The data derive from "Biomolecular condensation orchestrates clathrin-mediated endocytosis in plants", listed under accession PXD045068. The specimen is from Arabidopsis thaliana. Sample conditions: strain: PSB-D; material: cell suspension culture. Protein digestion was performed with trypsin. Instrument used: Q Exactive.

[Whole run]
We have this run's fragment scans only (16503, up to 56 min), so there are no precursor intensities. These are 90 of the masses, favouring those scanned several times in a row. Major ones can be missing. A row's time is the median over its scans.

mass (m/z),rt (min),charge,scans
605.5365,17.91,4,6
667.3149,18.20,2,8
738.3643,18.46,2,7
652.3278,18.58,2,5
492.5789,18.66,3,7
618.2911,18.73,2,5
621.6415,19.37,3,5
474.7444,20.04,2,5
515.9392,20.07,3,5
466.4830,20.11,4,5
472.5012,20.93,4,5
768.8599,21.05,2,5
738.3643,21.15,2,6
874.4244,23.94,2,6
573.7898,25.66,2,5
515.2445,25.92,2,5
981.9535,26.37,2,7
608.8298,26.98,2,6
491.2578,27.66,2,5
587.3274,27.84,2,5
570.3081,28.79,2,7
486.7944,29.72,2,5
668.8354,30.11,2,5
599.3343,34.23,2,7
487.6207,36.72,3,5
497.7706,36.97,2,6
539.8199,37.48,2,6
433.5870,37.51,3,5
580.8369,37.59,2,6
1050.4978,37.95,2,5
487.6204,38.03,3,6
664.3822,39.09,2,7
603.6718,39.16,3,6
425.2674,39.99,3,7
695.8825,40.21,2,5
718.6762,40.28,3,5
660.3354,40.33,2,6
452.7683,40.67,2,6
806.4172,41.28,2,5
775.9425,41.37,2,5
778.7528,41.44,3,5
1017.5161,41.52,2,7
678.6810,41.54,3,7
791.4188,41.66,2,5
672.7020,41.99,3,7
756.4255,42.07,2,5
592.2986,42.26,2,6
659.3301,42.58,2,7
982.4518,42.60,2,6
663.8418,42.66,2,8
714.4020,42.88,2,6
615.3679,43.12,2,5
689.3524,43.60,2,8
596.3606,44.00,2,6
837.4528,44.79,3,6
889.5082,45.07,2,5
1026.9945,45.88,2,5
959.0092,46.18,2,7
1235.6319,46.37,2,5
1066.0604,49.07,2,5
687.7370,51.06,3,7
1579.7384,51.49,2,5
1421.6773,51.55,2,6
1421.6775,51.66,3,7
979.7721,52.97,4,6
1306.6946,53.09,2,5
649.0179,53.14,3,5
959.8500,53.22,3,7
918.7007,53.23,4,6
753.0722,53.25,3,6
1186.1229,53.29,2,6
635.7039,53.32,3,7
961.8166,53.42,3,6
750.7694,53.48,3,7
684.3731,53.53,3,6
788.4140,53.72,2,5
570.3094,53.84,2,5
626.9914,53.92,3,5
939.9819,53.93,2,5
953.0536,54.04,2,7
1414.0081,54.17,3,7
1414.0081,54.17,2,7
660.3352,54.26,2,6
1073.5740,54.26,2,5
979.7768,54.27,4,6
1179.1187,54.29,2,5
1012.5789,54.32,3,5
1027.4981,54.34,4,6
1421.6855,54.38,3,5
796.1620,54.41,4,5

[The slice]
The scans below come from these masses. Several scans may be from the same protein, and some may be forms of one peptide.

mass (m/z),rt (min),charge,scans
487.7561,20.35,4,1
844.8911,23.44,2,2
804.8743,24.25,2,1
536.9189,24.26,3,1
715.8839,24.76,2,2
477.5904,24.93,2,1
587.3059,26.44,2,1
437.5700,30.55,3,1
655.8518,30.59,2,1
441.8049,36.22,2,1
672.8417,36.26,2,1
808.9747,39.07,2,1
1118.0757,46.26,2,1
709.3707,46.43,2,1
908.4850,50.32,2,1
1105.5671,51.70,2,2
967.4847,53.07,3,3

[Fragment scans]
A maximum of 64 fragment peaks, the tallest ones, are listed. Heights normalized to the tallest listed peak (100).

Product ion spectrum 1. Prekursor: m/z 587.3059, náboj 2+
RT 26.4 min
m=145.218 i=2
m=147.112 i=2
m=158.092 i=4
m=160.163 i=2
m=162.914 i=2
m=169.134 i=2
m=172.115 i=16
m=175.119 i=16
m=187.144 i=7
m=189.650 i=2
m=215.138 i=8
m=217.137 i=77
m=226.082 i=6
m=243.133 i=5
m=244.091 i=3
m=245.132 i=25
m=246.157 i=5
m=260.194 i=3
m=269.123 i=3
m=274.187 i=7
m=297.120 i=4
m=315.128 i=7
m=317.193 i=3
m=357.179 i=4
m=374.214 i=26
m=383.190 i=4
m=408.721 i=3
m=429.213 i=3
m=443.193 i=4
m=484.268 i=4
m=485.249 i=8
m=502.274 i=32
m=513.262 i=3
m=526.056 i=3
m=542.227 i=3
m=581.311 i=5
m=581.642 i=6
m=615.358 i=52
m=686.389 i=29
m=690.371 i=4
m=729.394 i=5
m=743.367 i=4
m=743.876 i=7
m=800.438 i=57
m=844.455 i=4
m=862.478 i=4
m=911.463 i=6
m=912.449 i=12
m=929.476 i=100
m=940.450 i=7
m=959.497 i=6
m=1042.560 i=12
Matched peaks: 158.09 -> y1-NH3; 175.12 -> y1; 215.14 -> internal LE-CO; 217.14 -> a2; 226.08 -> internal EN-H2O; 243.13 -> internal LE; 244.09 -> internal EN; 245.13 -> b2; 246.16 -> y2; 297.12 -> internal ENA-H2O; 315.13 -> internal ENA; 317.19 -> y3; 357.18 -> internal LEN; 374.21 -> y4; 485.25 -> y5-NH3; 502.27 -> y5; 542.23 -> b5-NH3; 615.36 -> y6; 686.39 -> y7; 800.44 -> y8; 911.46 -> y9-H2O; 912.45 -> y9-NH3; 929.48 -> y9; 1042.56 -> y10
Proposed peptide: MLENALQGAAR (confident)

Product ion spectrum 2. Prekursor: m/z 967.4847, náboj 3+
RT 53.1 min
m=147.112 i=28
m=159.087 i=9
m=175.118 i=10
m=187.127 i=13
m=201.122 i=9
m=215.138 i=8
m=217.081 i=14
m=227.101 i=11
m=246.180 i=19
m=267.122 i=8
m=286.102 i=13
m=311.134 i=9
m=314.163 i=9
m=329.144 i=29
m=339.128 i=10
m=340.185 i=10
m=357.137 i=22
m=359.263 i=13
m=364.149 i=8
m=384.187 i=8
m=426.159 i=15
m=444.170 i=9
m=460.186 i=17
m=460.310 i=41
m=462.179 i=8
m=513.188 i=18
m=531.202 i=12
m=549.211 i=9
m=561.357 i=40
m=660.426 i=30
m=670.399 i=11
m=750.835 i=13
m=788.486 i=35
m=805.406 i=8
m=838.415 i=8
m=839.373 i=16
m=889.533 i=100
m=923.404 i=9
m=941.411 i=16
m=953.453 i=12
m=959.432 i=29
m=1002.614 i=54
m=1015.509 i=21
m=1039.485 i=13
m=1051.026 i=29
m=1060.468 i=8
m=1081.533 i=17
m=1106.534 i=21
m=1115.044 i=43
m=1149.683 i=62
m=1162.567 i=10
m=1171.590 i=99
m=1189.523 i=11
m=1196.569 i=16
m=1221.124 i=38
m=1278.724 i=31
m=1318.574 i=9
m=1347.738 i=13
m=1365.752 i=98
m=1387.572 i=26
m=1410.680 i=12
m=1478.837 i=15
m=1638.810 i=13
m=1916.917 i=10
Matched peaks: 175.12 -> y1; 311.13 -> b3-H2O; 329.14 -> b3; 460.19 -> b4; 838.42 -> y7; 953.45 -> y8; 1015.51 -> y17²⁺; 1051.03 -> y18²⁺; 1081.53 -> y9; 1106.53 -> y19-NH3²⁺; 1115.04 -> y19²⁺; 1171.59 -> y20²⁺; 1196.57 -> y10; 1221.12 -> y21²⁺; 1410.68 -> y12; 1638.81 -> y14; 1916.92 -> y16
Proposed peptide: VDNMVIQAIFMLDTLDKDINSFAMR (confident)

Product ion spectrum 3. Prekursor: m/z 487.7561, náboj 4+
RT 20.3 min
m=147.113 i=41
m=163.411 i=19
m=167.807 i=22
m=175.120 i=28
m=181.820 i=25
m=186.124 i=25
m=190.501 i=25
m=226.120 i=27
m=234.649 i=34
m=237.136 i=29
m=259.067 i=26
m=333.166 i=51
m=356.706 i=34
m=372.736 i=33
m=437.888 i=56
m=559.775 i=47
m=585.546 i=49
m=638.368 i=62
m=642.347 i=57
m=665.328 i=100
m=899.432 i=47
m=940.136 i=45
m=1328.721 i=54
Matched peaks: 147.11 -> y1; 333.17 -> y6²⁺; 638.37 -> b7; 642.35 -> b13²⁺; 665.33 -> y6; 899.43 -> y8
Proposed peptide: KPQGIGGPEGKPHPGSNYK (possible)

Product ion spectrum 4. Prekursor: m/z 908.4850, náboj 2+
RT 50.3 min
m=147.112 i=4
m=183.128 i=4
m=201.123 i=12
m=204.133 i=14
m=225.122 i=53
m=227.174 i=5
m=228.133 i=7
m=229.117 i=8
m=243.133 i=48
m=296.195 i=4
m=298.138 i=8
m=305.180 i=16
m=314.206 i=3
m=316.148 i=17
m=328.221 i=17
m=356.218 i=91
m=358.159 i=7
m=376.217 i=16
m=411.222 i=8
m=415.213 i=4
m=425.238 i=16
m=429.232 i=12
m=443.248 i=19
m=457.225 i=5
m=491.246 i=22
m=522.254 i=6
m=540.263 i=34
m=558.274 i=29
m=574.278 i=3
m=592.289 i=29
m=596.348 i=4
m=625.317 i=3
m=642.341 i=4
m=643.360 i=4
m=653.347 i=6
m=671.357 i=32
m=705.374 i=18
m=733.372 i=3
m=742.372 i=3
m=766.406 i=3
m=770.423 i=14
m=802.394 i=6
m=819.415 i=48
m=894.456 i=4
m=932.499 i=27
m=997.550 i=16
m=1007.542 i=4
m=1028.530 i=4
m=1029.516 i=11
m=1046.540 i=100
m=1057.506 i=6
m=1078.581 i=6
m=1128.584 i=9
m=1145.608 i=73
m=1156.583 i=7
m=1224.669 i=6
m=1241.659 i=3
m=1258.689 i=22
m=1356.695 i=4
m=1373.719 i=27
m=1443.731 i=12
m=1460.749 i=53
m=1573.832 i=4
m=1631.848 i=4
Matched peaks: 147.11 -> y1; 201.12 -> internal LS; 204.13 -> y2; 225.12 -> b2-H2O; 227.17 -> internal LL; 228.13 -> internal NL; 229.12 -> internal DL; 243.13 -> b2; 296.20 -> internal LLS-H2O; 298.14 -> internal LSD-H2O; 305.18 -> y3; 314.21 -> internal LLS; 316.15 -> internal LSD; 328.22 -> a3; 356.22 -> b3; 376.22 -> y4; 415.21 -> internal SDLV; 425.24 -> b4-H2O; 429.23 -> internal LLSD; 443.25 -> b4; 491.25 -> y5; 540.26 -> b5-H2O; 558.27 -> b5; 574.28 -> y6-H2O; 592.29 -> y6; 643.36 -> a6; 653.35 -> b6-H2O; 671.36 -> b6; 705.37 -> y7; 770.42 -> b7; 802.39 -> y8-NH3; 819.42 -> y8; 932.50 -> y9; 997.55 -> b9; 1028.53 -> y10-H2O; 1029.52 -> y10-NH3; 1046.54 -> y10; 1128.58 -> y11-NH3; 1145.61 -> y11; 1224.67 -> b11; 1241.66 -> y12-NH3; 1258.69 -> y12; 1356.70 -> y13-NH3; 1373.72 -> y13; 1443.73 -> y14-NH3; 1460.75 -> y14; 1573.83 -> y15
Proposed peptide: (ac)-SLLSDLVNLNLTDATGK (confident)

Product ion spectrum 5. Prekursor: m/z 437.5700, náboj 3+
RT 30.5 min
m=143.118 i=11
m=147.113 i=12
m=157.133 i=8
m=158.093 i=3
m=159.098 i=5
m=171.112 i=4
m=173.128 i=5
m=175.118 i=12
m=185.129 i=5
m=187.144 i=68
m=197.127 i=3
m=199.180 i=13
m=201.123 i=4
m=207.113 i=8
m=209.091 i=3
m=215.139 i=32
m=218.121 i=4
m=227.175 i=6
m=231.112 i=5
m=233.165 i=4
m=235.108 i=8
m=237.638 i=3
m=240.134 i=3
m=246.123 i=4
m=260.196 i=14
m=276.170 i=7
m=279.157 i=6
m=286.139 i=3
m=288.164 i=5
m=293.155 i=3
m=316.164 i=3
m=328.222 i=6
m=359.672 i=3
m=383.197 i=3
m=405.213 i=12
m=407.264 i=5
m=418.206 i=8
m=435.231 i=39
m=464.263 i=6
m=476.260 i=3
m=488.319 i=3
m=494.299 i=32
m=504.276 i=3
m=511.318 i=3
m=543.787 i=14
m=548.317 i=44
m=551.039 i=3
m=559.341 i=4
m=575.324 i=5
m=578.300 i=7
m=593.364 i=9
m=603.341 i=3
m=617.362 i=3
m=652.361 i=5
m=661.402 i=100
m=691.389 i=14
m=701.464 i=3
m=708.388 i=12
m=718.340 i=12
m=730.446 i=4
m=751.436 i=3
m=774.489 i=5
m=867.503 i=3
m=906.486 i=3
Matched peaks: 147.11 -> y1; 260.20 -> y2; 276.17 -> b2; 293.16 -> b5-H2O²⁺; 359.67 -> b6²⁺; 405.21 -> b3; 407.26 -> y3; 494.30 -> y4; 593.36 -> y5; 708.39 -> y6; 718.34 -> b6; 906.49 -> y8
Proposed peptide: FKEPTDVSFIK (confident)

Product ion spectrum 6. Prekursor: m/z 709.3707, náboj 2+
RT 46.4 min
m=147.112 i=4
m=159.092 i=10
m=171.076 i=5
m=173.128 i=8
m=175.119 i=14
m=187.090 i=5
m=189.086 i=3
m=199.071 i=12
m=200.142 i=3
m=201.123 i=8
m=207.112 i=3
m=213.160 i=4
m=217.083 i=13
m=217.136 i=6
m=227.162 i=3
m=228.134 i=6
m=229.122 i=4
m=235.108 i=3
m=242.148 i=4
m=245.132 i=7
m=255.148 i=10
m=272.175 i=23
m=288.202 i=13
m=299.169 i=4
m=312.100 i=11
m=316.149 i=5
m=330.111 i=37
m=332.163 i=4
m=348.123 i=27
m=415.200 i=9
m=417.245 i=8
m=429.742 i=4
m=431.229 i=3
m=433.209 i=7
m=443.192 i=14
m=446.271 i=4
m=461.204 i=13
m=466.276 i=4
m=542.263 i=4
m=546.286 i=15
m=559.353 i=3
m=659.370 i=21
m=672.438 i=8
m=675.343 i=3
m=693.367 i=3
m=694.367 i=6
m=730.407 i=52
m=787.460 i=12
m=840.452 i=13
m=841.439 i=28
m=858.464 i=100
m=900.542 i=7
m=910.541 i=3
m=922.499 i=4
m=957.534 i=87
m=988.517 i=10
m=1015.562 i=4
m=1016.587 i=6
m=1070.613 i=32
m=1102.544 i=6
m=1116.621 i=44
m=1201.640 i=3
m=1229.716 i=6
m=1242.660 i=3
Matched peaks: 175.12 -> y1; 189.09 -> a2; 199.07 -> b2-H2O; 213.16 -> internal LV; 217.08 -> b2; 217.14 -> internal ML-CO; 228.13 -> internal VQ; 245.13 -> internal ML; 288.20 -> y2; 299.17 -> internal VQA; 330.11 -> b3-H2O; 332.16 -> internal SML; 348.12 -> b3; 417.25 -> y3; 429.74 -> y7²⁺; 431.23 -> internal SMLV; 433.21 -> a4; 443.19 -> b4-H2O; 461.20 -> b4; 542.26 -> b5-H2O; 546.29 -> y4; 659.37 -> y5; 730.41 -> y6; 840.45 -> y7-H2O; 841.44 -> y7-NH3; 858.46 -> y7; 957.53 -> y8; 1070.61 -> y9
Proposed peptide: ESMLVQALEELR (confident)

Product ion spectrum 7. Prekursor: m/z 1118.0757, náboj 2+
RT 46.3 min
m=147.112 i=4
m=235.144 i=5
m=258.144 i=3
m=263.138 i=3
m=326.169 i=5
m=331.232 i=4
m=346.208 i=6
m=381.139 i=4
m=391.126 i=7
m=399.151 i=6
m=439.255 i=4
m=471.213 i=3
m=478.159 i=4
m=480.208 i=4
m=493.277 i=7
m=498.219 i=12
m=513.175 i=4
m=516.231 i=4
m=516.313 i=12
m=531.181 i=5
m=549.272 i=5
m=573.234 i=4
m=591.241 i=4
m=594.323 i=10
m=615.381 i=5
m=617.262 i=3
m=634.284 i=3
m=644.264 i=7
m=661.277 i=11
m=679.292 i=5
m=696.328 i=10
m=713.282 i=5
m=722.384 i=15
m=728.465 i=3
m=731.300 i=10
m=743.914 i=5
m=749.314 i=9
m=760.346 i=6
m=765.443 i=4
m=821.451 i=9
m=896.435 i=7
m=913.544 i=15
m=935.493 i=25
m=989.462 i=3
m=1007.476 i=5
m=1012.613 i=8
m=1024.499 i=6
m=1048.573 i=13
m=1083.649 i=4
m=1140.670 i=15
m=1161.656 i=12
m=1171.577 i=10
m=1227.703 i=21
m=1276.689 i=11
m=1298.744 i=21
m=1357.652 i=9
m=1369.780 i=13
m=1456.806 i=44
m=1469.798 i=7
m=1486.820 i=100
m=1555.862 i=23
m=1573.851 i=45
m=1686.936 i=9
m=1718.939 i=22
Matched peaks: 147.11 -> y1; 258.14 -> y2-NH3; 326.17 -> internal PLD; 346.21 -> y3; 391.13 -> internal MGSD; 439.26 -> internal PLDL; 493.28 -> y4; 531.18 -> b6-H2O; 594.32 -> y5; 644.26 -> b7-H2O; 722.38 -> y6; 731.30 -> b8-H2O; 743.91 -> y13²⁺; 749.31 -> b8; 821.45 -> y7; 935.49 -> y8; 1048.57 -> y9; 1161.66 -> y10; 1276.69 -> y11; 1469.80 -> y13-NH3; 1486.82 -> y13; 1555.86 -> y14-H2O; 1573.85 -> y14; 1686.94 -> y15
Proposed peptide: ASMGSDLSPLDLINVQTFAQK (probable)
Likely interfering peptide: VYDDEEEWFQSIFSNSNK (2+), giving 263.14 -> b2; 696.33 -> y6; 1024.50 -> y9; 1171.58 -> y10; 1357.65 -> y11

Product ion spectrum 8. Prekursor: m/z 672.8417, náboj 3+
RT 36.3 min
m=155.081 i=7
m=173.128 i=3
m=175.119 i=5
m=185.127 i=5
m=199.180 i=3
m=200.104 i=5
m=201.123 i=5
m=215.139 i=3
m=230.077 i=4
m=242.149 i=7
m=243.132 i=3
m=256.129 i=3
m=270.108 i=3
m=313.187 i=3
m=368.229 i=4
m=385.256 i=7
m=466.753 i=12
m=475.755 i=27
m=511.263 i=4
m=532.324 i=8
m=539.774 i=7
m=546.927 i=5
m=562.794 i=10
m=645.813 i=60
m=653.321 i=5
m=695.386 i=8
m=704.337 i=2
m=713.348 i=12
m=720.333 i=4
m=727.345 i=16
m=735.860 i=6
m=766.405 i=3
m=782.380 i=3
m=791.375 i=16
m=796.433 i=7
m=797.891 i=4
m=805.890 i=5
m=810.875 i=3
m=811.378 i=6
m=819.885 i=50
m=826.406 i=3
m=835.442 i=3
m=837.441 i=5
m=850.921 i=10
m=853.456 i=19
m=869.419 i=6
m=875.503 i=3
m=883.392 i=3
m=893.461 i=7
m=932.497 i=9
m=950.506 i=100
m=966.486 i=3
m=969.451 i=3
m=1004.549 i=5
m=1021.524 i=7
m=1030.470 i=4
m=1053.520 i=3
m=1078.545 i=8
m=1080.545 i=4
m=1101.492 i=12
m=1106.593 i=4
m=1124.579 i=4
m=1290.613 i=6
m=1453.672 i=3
Matched peaks: no assignments
Proposed peptide: no peptide assigned

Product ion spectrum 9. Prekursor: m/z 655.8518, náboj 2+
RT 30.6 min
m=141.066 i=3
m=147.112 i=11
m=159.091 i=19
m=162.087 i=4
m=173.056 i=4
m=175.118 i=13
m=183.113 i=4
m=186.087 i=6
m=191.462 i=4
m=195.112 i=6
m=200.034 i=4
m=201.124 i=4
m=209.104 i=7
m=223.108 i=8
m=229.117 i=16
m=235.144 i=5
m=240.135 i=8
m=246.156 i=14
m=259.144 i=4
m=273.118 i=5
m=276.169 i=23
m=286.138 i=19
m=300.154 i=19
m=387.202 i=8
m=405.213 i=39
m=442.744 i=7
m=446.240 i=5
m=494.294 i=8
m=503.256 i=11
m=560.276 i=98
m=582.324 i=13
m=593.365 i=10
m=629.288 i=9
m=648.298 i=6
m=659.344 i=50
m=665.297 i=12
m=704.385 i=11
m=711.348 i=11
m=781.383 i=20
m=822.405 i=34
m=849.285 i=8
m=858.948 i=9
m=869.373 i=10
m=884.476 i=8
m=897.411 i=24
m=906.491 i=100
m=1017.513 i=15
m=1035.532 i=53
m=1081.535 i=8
Same neutral mass as scan 5, at another charge and at about the same time. The peaks in common include scan 5's b2, b3, y1, y4, y5 and y8.
Matched peaks: 147.11 -> y1; 259.14 -> b2-NH3; 276.17 -> b2; 387.20 -> b3-H2O; 405.21 -> b3; 494.29 -> y4; 593.37 -> y5; 906.49 -> y8; 1035.53 -> y9
Proposed peptide: FKEPTDVSFIK (confident)

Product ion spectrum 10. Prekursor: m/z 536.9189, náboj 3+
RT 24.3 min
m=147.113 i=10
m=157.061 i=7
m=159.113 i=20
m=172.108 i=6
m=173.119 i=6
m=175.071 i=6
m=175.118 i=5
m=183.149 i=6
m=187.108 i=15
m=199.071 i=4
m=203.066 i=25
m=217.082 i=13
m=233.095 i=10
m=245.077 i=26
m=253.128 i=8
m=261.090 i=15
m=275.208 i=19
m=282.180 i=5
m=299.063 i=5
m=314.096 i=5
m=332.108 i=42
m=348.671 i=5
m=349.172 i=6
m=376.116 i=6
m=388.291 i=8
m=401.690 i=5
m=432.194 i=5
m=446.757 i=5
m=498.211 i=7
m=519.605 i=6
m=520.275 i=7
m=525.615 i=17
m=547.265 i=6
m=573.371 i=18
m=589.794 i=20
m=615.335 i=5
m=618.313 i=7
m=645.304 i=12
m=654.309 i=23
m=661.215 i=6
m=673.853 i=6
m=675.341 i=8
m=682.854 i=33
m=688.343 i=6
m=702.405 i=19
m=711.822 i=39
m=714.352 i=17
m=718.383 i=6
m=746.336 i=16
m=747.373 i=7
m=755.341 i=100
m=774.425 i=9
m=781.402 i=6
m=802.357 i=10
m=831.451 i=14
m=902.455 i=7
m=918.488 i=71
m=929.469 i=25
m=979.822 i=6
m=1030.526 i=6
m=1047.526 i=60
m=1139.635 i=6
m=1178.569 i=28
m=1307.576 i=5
Matched peaks: 147.11 -> y1; 159.11 -> a2; 175.07 -> internal SD-CO; 187.11 -> b2; 199.07 -> internal ES-H2O; 203.07 -> internal SD; 217.08 -> internal ES; 233.10 -> internal EM-CO; 245.08 -> internal DE; 261.09 -> internal EM; 275.21 -> y2; 314.10 -> internal SDE-H2O; 332.11 -> internal SDE; 376.12 -> internal DEM; 388.29 -> y3; 573.37 -> y5; 589.79 -> y10²⁺; 645.30 -> y11-H2O²⁺; 654.31 -> y11²⁺; 711.82 -> y12²⁺; 746.34 -> y13-H2O²⁺; 755.34 -> y13²⁺; 831.45 -> y7; 918.49 -> y8; 1047.53 -> y9; 1178.57 -> y10
Proposed peptide: VSDEMESEENAIKK (confident)

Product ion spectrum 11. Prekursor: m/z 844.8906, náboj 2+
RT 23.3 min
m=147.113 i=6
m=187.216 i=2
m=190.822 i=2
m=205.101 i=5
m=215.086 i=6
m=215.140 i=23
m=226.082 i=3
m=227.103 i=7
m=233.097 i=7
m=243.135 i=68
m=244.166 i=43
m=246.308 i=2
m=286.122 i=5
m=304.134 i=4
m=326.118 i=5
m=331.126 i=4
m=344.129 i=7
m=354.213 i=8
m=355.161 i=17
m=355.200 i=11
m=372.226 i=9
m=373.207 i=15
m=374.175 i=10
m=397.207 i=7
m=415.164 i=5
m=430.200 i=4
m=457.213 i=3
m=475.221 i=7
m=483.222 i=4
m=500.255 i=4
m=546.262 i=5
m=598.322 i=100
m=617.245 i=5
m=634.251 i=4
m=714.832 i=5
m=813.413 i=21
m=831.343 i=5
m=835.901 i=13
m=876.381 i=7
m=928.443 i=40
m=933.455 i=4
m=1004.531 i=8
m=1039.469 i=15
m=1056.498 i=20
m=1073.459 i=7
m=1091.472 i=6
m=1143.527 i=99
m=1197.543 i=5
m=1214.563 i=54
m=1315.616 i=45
Matched peaks: 147.11 -> y1; 205.10 -> internal MT-CO; 215.09 -> internal MT-H2O; 215.14 -> a2; 227.10 -> internal PE; 233.10 -> internal MT; 243.14 -> b2; 244.17 -> y2; 286.12 -> internal MTA-H2O; 304.13 -> internal MTA; 331.13 -> internal SQD; 354.21 -> y3-H2O; 355.16 -> internal QPE; 355.20 -> y3-NH3; 372.23 -> y3; 374.18 -> b3; 457.21 -> b4-H2O; 475.22 -> b4; 483.22 -> internal QPEQ; 546.26 -> b5; 598.32 -> y5; 714.83 -> y13-H2O²⁺; 813.41 -> y7; 876.38 -> b8; 928.44 -> y8; 1039.47 -> y9-NH3; 1056.50 -> y9; 1073.46 -> b10-H2O; 1091.47 -> b10; 1143.53 -> y10; 1197.54 -> y11-NH3; 1214.56 -> y11; 1315.62 -> y12
Proposed peptide: LEMTASQDSQPEQPK (confident)

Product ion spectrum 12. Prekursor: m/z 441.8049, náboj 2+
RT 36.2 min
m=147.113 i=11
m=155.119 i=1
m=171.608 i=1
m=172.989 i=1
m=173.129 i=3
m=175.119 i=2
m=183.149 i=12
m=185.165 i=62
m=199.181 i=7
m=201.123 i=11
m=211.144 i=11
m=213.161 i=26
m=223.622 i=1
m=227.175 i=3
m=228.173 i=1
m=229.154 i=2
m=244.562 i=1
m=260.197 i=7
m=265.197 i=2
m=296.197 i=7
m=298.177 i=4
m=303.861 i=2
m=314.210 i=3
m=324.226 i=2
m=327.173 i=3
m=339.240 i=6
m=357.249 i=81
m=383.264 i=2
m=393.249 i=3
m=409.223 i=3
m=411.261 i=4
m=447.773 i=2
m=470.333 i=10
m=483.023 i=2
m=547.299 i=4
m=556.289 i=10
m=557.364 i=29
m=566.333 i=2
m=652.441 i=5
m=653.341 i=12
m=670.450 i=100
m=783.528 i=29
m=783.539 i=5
Matched peaks: 147.11 -> y1; 173.13 -> internal LS-CO; 183.15 -> internal LP-CO; 185.17 -> a2; 199.18 -> internal LL-CO; 201.12 -> internal LS; 211.14 -> internal LP; 213.16 -> b2; 227.18 -> internal LL; 260.20 -> y2; 296.20 -> internal LLS-H2O; 298.18 -> internal SLP; 314.21 -> internal LLS; 324.23 -> internal LPL; 339.24 -> y3-H2O; 357.25 -> y3; 383.26 -> y7-H2O²⁺; 411.26 -> internal LSLP; 470.33 -> y4; 557.36 -> y5; 652.44 -> y6-H2O; 670.45 -> y6; 783.54 -> y7
Proposed peptide: VLLSLPLK (confident)

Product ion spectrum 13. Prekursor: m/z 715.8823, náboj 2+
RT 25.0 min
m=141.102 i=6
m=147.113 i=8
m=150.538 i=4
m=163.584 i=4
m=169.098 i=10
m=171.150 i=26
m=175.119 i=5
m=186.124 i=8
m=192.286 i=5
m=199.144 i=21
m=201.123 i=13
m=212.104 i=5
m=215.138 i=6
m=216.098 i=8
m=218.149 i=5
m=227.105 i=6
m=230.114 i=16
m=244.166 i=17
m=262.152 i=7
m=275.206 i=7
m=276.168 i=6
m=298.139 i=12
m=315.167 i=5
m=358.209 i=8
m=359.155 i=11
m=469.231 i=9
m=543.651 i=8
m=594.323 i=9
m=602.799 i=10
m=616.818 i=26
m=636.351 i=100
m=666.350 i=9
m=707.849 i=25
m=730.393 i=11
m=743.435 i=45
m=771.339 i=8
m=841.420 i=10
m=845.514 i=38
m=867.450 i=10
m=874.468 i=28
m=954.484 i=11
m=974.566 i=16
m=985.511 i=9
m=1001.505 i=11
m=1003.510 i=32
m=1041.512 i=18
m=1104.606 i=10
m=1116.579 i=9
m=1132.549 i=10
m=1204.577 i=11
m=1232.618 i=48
Matched peaks: 147.11 -> y1; 171.15 -> a2; 199.14 -> b2; 275.21 -> y2; 359.16 -> internal TQE; 469.23 -> internal PEEL; 616.82 -> y10²⁺; 666.35 -> y11²⁺; 743.44 -> y6; 874.47 -> y7; 985.51 -> y8-H2O; 1003.51 -> y8; 1232.62 -> y10
Proposed peptide: VVTQEMPEELKK (confident)
Likely interfering peptide: EVYSSHMQLGGPK (2+), giving 244.17 -> y2; 358.21 -> y4; 730.39 -> y7; 867.45 -> y8; 954.48 -> y9; 1041.51 -> y10; 1204.58 -> y11

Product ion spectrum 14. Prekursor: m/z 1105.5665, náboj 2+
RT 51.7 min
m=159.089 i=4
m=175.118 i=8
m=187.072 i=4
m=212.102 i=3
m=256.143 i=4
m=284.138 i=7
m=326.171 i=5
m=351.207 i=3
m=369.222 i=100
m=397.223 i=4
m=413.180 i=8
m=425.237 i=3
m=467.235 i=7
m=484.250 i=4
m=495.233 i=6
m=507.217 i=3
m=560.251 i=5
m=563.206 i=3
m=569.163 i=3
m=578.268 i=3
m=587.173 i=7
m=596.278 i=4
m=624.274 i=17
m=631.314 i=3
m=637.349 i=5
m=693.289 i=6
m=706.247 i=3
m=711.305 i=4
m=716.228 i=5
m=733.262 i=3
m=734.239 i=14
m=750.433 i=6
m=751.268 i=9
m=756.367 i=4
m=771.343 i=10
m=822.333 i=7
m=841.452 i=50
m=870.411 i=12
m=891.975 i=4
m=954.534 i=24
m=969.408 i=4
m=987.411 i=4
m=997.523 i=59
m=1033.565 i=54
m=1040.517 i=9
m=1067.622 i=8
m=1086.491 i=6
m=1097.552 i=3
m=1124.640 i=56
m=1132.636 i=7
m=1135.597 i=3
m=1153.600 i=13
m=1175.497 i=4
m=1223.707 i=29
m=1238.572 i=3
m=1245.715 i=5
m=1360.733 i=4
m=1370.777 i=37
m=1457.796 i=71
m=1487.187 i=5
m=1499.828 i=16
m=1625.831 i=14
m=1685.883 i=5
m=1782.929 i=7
Matched peaks: 159.09 -> imm W; 175.12 -> y1; 212.10 -> internal PGG; 256.14 -> internal PW-CO; 284.14 -> internal PW; 369.22 -> y3; 413.18 -> internal PWE; 484.25 -> y4; 495.23 -> internal PGGPW; 507.22 -> b6-H2O; 560.25 -> internal PWEF; 624.27 -> internal PGGPWE; 631.31 -> y5; 693.29 -> b7-H2O; 711.31 -> b7; 822.33 -> b8-H2O; 841.45 -> y7; 891.98 -> y15²⁺; 954.53 -> y8; 969.41 -> b9-H2O; 987.41 -> b9; 997.52 -> y18²⁺; 1067.62 -> y9; 1086.49 -> b10; 1124.64 -> y10; 1223.71 -> y11; 1238.57 -> b12-H2O; 1370.78 -> y12; 1499.83 -> y13; 1685.88 -> y14; 1782.93 -> y15
Proposed peptide: ESPGGPWEFVGLLPLFDPPR (confident)

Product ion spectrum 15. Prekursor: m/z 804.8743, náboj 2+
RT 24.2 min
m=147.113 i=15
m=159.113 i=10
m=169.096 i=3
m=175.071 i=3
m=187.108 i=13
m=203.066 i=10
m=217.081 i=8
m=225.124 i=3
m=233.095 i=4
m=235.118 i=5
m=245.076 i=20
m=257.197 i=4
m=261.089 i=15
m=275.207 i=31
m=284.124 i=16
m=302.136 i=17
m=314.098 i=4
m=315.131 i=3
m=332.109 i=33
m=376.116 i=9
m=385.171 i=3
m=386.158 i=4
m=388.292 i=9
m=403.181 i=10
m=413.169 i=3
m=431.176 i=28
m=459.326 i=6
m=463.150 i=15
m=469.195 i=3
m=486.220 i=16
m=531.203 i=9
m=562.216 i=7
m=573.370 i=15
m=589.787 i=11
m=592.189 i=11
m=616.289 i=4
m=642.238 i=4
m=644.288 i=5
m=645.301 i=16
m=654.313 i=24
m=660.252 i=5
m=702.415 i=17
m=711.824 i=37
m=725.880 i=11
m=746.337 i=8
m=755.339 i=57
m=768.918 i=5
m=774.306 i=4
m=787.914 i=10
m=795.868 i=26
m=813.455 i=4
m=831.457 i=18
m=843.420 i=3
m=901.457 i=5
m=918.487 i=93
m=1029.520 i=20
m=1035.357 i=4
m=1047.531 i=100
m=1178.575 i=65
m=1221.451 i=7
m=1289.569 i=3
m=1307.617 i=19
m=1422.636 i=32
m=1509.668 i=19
The same neutral mass as scan 10, in a different charge state and at about the same time. Shared peaks include scan 10's y7, y8, y9, y10, y10²⁺, y11²⁺, y12²⁺ and y13²⁺.
Matched peaks: 147.11 -> y1; 159.11 -> a2; 169.10 -> b2-H2O; 175.07 -> internal SD-CO; 187.11 -> b2; 203.07 -> internal SD; 217.08 -> internal ES; 233.10 -> internal EM-CO; 245.08 -> internal DE; 257.20 -> y2-H2O; 261.09 -> internal EM; 275.21 -> y2; 284.12 -> b3-H2O; 302.14 -> b3; 314.10 -> internal SDE-H2O; 315.13 -> internal ENA; 332.11 -> internal SDE; 376.12 -> internal DEM; 388.29 -> y3; 403.18 -> a4; 413.17 -> b4-H2O; 431.18 -> b4; 459.33 -> y4; 463.15 -> internal SDEM; 562.22 -> b5; 573.37 -> y5; 589.79 -> y10²⁺; 645.30 -> y11-H2O²⁺; 654.31 -> y11²⁺; 702.42 -> y6; 711.82 -> y12²⁺; 746.34 -> y13-H2O²⁺; 755.34 -> y13²⁺; 795.87 -> parent-H2O²⁺; 831.46 -> y7; 901.46 -> y8-NH3; 918.49 -> y8; 1029.52 -> y9-H2O; 1047.53 -> y9; 1178.58 -> y10; 1221.45 -> b11; 1307.62 -> y11; 1422.64 -> y12; 1509.67 -> y13
Proposed peptide: VSDEMESEENAIKK (confident)

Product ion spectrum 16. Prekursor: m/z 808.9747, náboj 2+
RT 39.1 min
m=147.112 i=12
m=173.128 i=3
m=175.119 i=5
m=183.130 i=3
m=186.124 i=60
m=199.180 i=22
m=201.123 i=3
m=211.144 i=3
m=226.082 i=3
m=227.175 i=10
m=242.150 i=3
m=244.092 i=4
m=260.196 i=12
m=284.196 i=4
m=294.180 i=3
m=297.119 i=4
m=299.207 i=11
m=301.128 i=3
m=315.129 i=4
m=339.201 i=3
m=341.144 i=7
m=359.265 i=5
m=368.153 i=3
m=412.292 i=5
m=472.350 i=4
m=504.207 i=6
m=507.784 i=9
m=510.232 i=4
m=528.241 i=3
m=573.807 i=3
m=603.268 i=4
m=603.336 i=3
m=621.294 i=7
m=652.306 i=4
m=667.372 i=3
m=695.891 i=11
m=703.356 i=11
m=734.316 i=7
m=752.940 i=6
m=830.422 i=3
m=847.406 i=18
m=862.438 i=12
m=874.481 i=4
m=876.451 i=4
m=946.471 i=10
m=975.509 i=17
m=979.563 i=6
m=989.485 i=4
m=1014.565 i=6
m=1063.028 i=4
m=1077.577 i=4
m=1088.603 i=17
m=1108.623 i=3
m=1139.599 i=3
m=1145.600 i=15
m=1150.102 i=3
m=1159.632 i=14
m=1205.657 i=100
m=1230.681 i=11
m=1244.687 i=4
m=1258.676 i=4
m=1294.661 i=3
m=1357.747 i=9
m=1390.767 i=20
Matched peaks: 147.11 -> y1; 186.12 -> internal GK; 199.18 -> a2; 226.08 -> internal EN-H2O; 227.18 -> b2; 244.09 -> internal EN; 260.20 -> y2; 284.20 -> b3; 299.21 -> internal IGK; 341.14 -> internal PEN; 359.27 -> y3; 412.29 -> b4; 472.35 -> y4; 504.21 -> internal PENY; 507.78 -> b9²⁺; 603.34 -> y10²⁺; 667.37 -> y11²⁺; 695.89 -> y12²⁺; 734.32 -> internal PENYVM; 979.56 -> y8; 1014.57 -> b9; 1145.60 -> b10; 1205.66 -> y10; 1258.68 -> b11; 1357.75 -> b12; 1390.77 -> y12
Proposed peptide: IIGKPENYVMIVLK (confident)

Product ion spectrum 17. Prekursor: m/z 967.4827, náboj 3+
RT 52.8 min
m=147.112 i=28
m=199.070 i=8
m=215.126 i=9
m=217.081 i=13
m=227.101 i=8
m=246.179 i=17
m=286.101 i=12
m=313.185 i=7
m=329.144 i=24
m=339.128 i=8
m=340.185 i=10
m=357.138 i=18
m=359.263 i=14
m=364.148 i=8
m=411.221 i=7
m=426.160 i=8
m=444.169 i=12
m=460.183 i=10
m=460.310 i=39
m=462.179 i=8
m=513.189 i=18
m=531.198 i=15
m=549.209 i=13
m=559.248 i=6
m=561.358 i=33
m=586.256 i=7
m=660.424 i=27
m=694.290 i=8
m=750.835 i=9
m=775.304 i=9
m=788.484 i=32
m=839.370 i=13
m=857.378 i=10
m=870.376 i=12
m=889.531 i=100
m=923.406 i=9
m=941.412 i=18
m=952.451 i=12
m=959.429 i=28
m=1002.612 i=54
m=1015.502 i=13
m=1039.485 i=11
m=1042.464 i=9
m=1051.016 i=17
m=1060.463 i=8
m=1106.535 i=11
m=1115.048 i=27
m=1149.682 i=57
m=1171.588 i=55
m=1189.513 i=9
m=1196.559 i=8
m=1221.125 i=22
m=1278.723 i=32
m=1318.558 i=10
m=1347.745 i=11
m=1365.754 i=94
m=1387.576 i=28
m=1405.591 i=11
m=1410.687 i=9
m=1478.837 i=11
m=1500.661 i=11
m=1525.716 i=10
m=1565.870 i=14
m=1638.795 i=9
Same precursor as scan 2 and at about the same time. The peaks in common include scan 2's y10, y12, y14, y17²⁺, y18²⁺, y19²⁺, y20²⁺ and y21²⁺.
Matched peaks: 329.14 -> b3; 460.18 -> b4; 559.25 -> b5; 1015.50 -> y17²⁺; 1051.02 -> y18²⁺; 1106.54 -> y19-NH3²⁺; 1115.05 -> y19²⁺; 1171.59 -> y20²⁺; 1196.56 -> y10; 1221.13 -> y21²⁺; 1410.69 -> y12; 1525.72 -> y13; 1638.80 -> y14
Proposed peptide: VDNMVIQAIFMLDTLDKDINSFAMR (probable)

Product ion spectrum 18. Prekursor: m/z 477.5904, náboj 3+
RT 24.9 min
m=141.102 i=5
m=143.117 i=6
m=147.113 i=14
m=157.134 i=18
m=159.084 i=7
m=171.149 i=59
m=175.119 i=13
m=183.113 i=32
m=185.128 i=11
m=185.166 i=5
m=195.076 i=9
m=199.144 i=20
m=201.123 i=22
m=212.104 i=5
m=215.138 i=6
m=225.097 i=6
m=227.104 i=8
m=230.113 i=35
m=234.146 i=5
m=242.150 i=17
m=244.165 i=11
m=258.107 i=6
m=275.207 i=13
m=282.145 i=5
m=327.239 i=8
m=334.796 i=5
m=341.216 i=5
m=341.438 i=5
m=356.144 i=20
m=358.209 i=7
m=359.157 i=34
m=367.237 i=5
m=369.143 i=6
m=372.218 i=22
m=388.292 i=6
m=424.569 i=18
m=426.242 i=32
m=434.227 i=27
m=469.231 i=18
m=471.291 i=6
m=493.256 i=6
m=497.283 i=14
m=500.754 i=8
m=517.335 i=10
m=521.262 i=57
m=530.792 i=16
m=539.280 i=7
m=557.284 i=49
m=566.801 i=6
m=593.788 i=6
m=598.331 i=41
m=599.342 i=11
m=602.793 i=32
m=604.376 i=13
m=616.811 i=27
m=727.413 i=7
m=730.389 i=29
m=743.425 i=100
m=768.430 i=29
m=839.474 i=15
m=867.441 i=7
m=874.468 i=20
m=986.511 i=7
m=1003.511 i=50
The same neutral mass as scan 13, in a different charge state and at about the same time. Recurring here: scan 13's b2, y1, y2, y6, y7, y8 and y10²⁺.
Matched peaks: 147.11 -> y1; 171.15 -> a2; 199.14 -> b2; 275.21 -> y2; 356.14 -> internal PEE; 359.16 -> internal TQE; 372.22 -> y6²⁺; 388.29 -> y3; 469.23 -> internal PEEL; 493.26 -> y8-H2O²⁺; 517.34 -> y4; 539.28 -> b5-H2O; 557.28 -> b5; 616.81 -> y10²⁺; 743.43 -> y6; 874.47 -> y7; 1003.51 -> y8
Proposed peptide: VVTQEMPEELKK (confident)

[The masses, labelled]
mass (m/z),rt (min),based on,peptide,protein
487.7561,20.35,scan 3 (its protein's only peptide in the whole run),KPQGIGGPEGKPHPGSNYK (uncertain),"At5g06770, if the peptide is right (rests on one peptide)"
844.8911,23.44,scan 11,LEMTASQDSQPEQPK,GC5
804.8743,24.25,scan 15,VSDEMESEENAIKK,hypothetical protein (A0A7G2E7P8)
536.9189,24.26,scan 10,VSDEMESEENAIKK,hypothetical protein (A0A7G2E7P8)
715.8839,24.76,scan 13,VVTQEMPEELKK,SIN-like family protein (Q9FGZ3)
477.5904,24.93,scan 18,VVTQEMPEELKK,SIN-like family protein (Q9FGZ3)
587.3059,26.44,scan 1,MLENALQGAAR,GC5
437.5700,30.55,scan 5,FKEPTDVSFIK,SIN-like family protein (Q9FGZ3)
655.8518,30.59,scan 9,FKEPTDVSFIK,SIN-like family protein (Q9FGZ3)
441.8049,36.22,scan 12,VLLSLPLK,SIN-like family protein (Q9FGZ3)
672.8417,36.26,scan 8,unlabelled,-
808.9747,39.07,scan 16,IIGKPENYVMIVLK,hypothetical protein (A0A7G2F4B9)
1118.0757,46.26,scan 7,ASMGSDLSPLDLINVQTFAQK,Nucleolar protein 56 (A0A7G2E185)
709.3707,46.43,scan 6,ESMLVQALEELR,GC5
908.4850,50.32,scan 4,(ac)-SLLSDLVNLNLTDATGK,GLN1-3
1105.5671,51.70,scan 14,ESPGGPWEFVGLLPLFDPPR,AHA1
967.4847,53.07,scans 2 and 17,VDNMVIQAIFMLDTLDKDINSFAMR,Nucleolar protein 56 (A0A7G2E185)

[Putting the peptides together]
- Scans 1, 6 and 11: 3 peptides of Golgin candidate 5 (GC5, Q0WVL7). These scans cover residues 181-195, 351-361 and 563-574 of its 956 residues.
- Scans 2, 7 and 17: 2 peptides of Nucleolar protein 56 (AT9943_LOCUS4049, A0A7G2E185). These scans cover residues 1255-1279 and 1341-1361 of its 1663 residues.
- Scans 5, 9, 12, 13 and 18: 3 peptides of SIN-like family protein (At5g49530, Q9FGZ3). These scans cover residues 334-341, 452-462 and 532-543 of its 689 residues.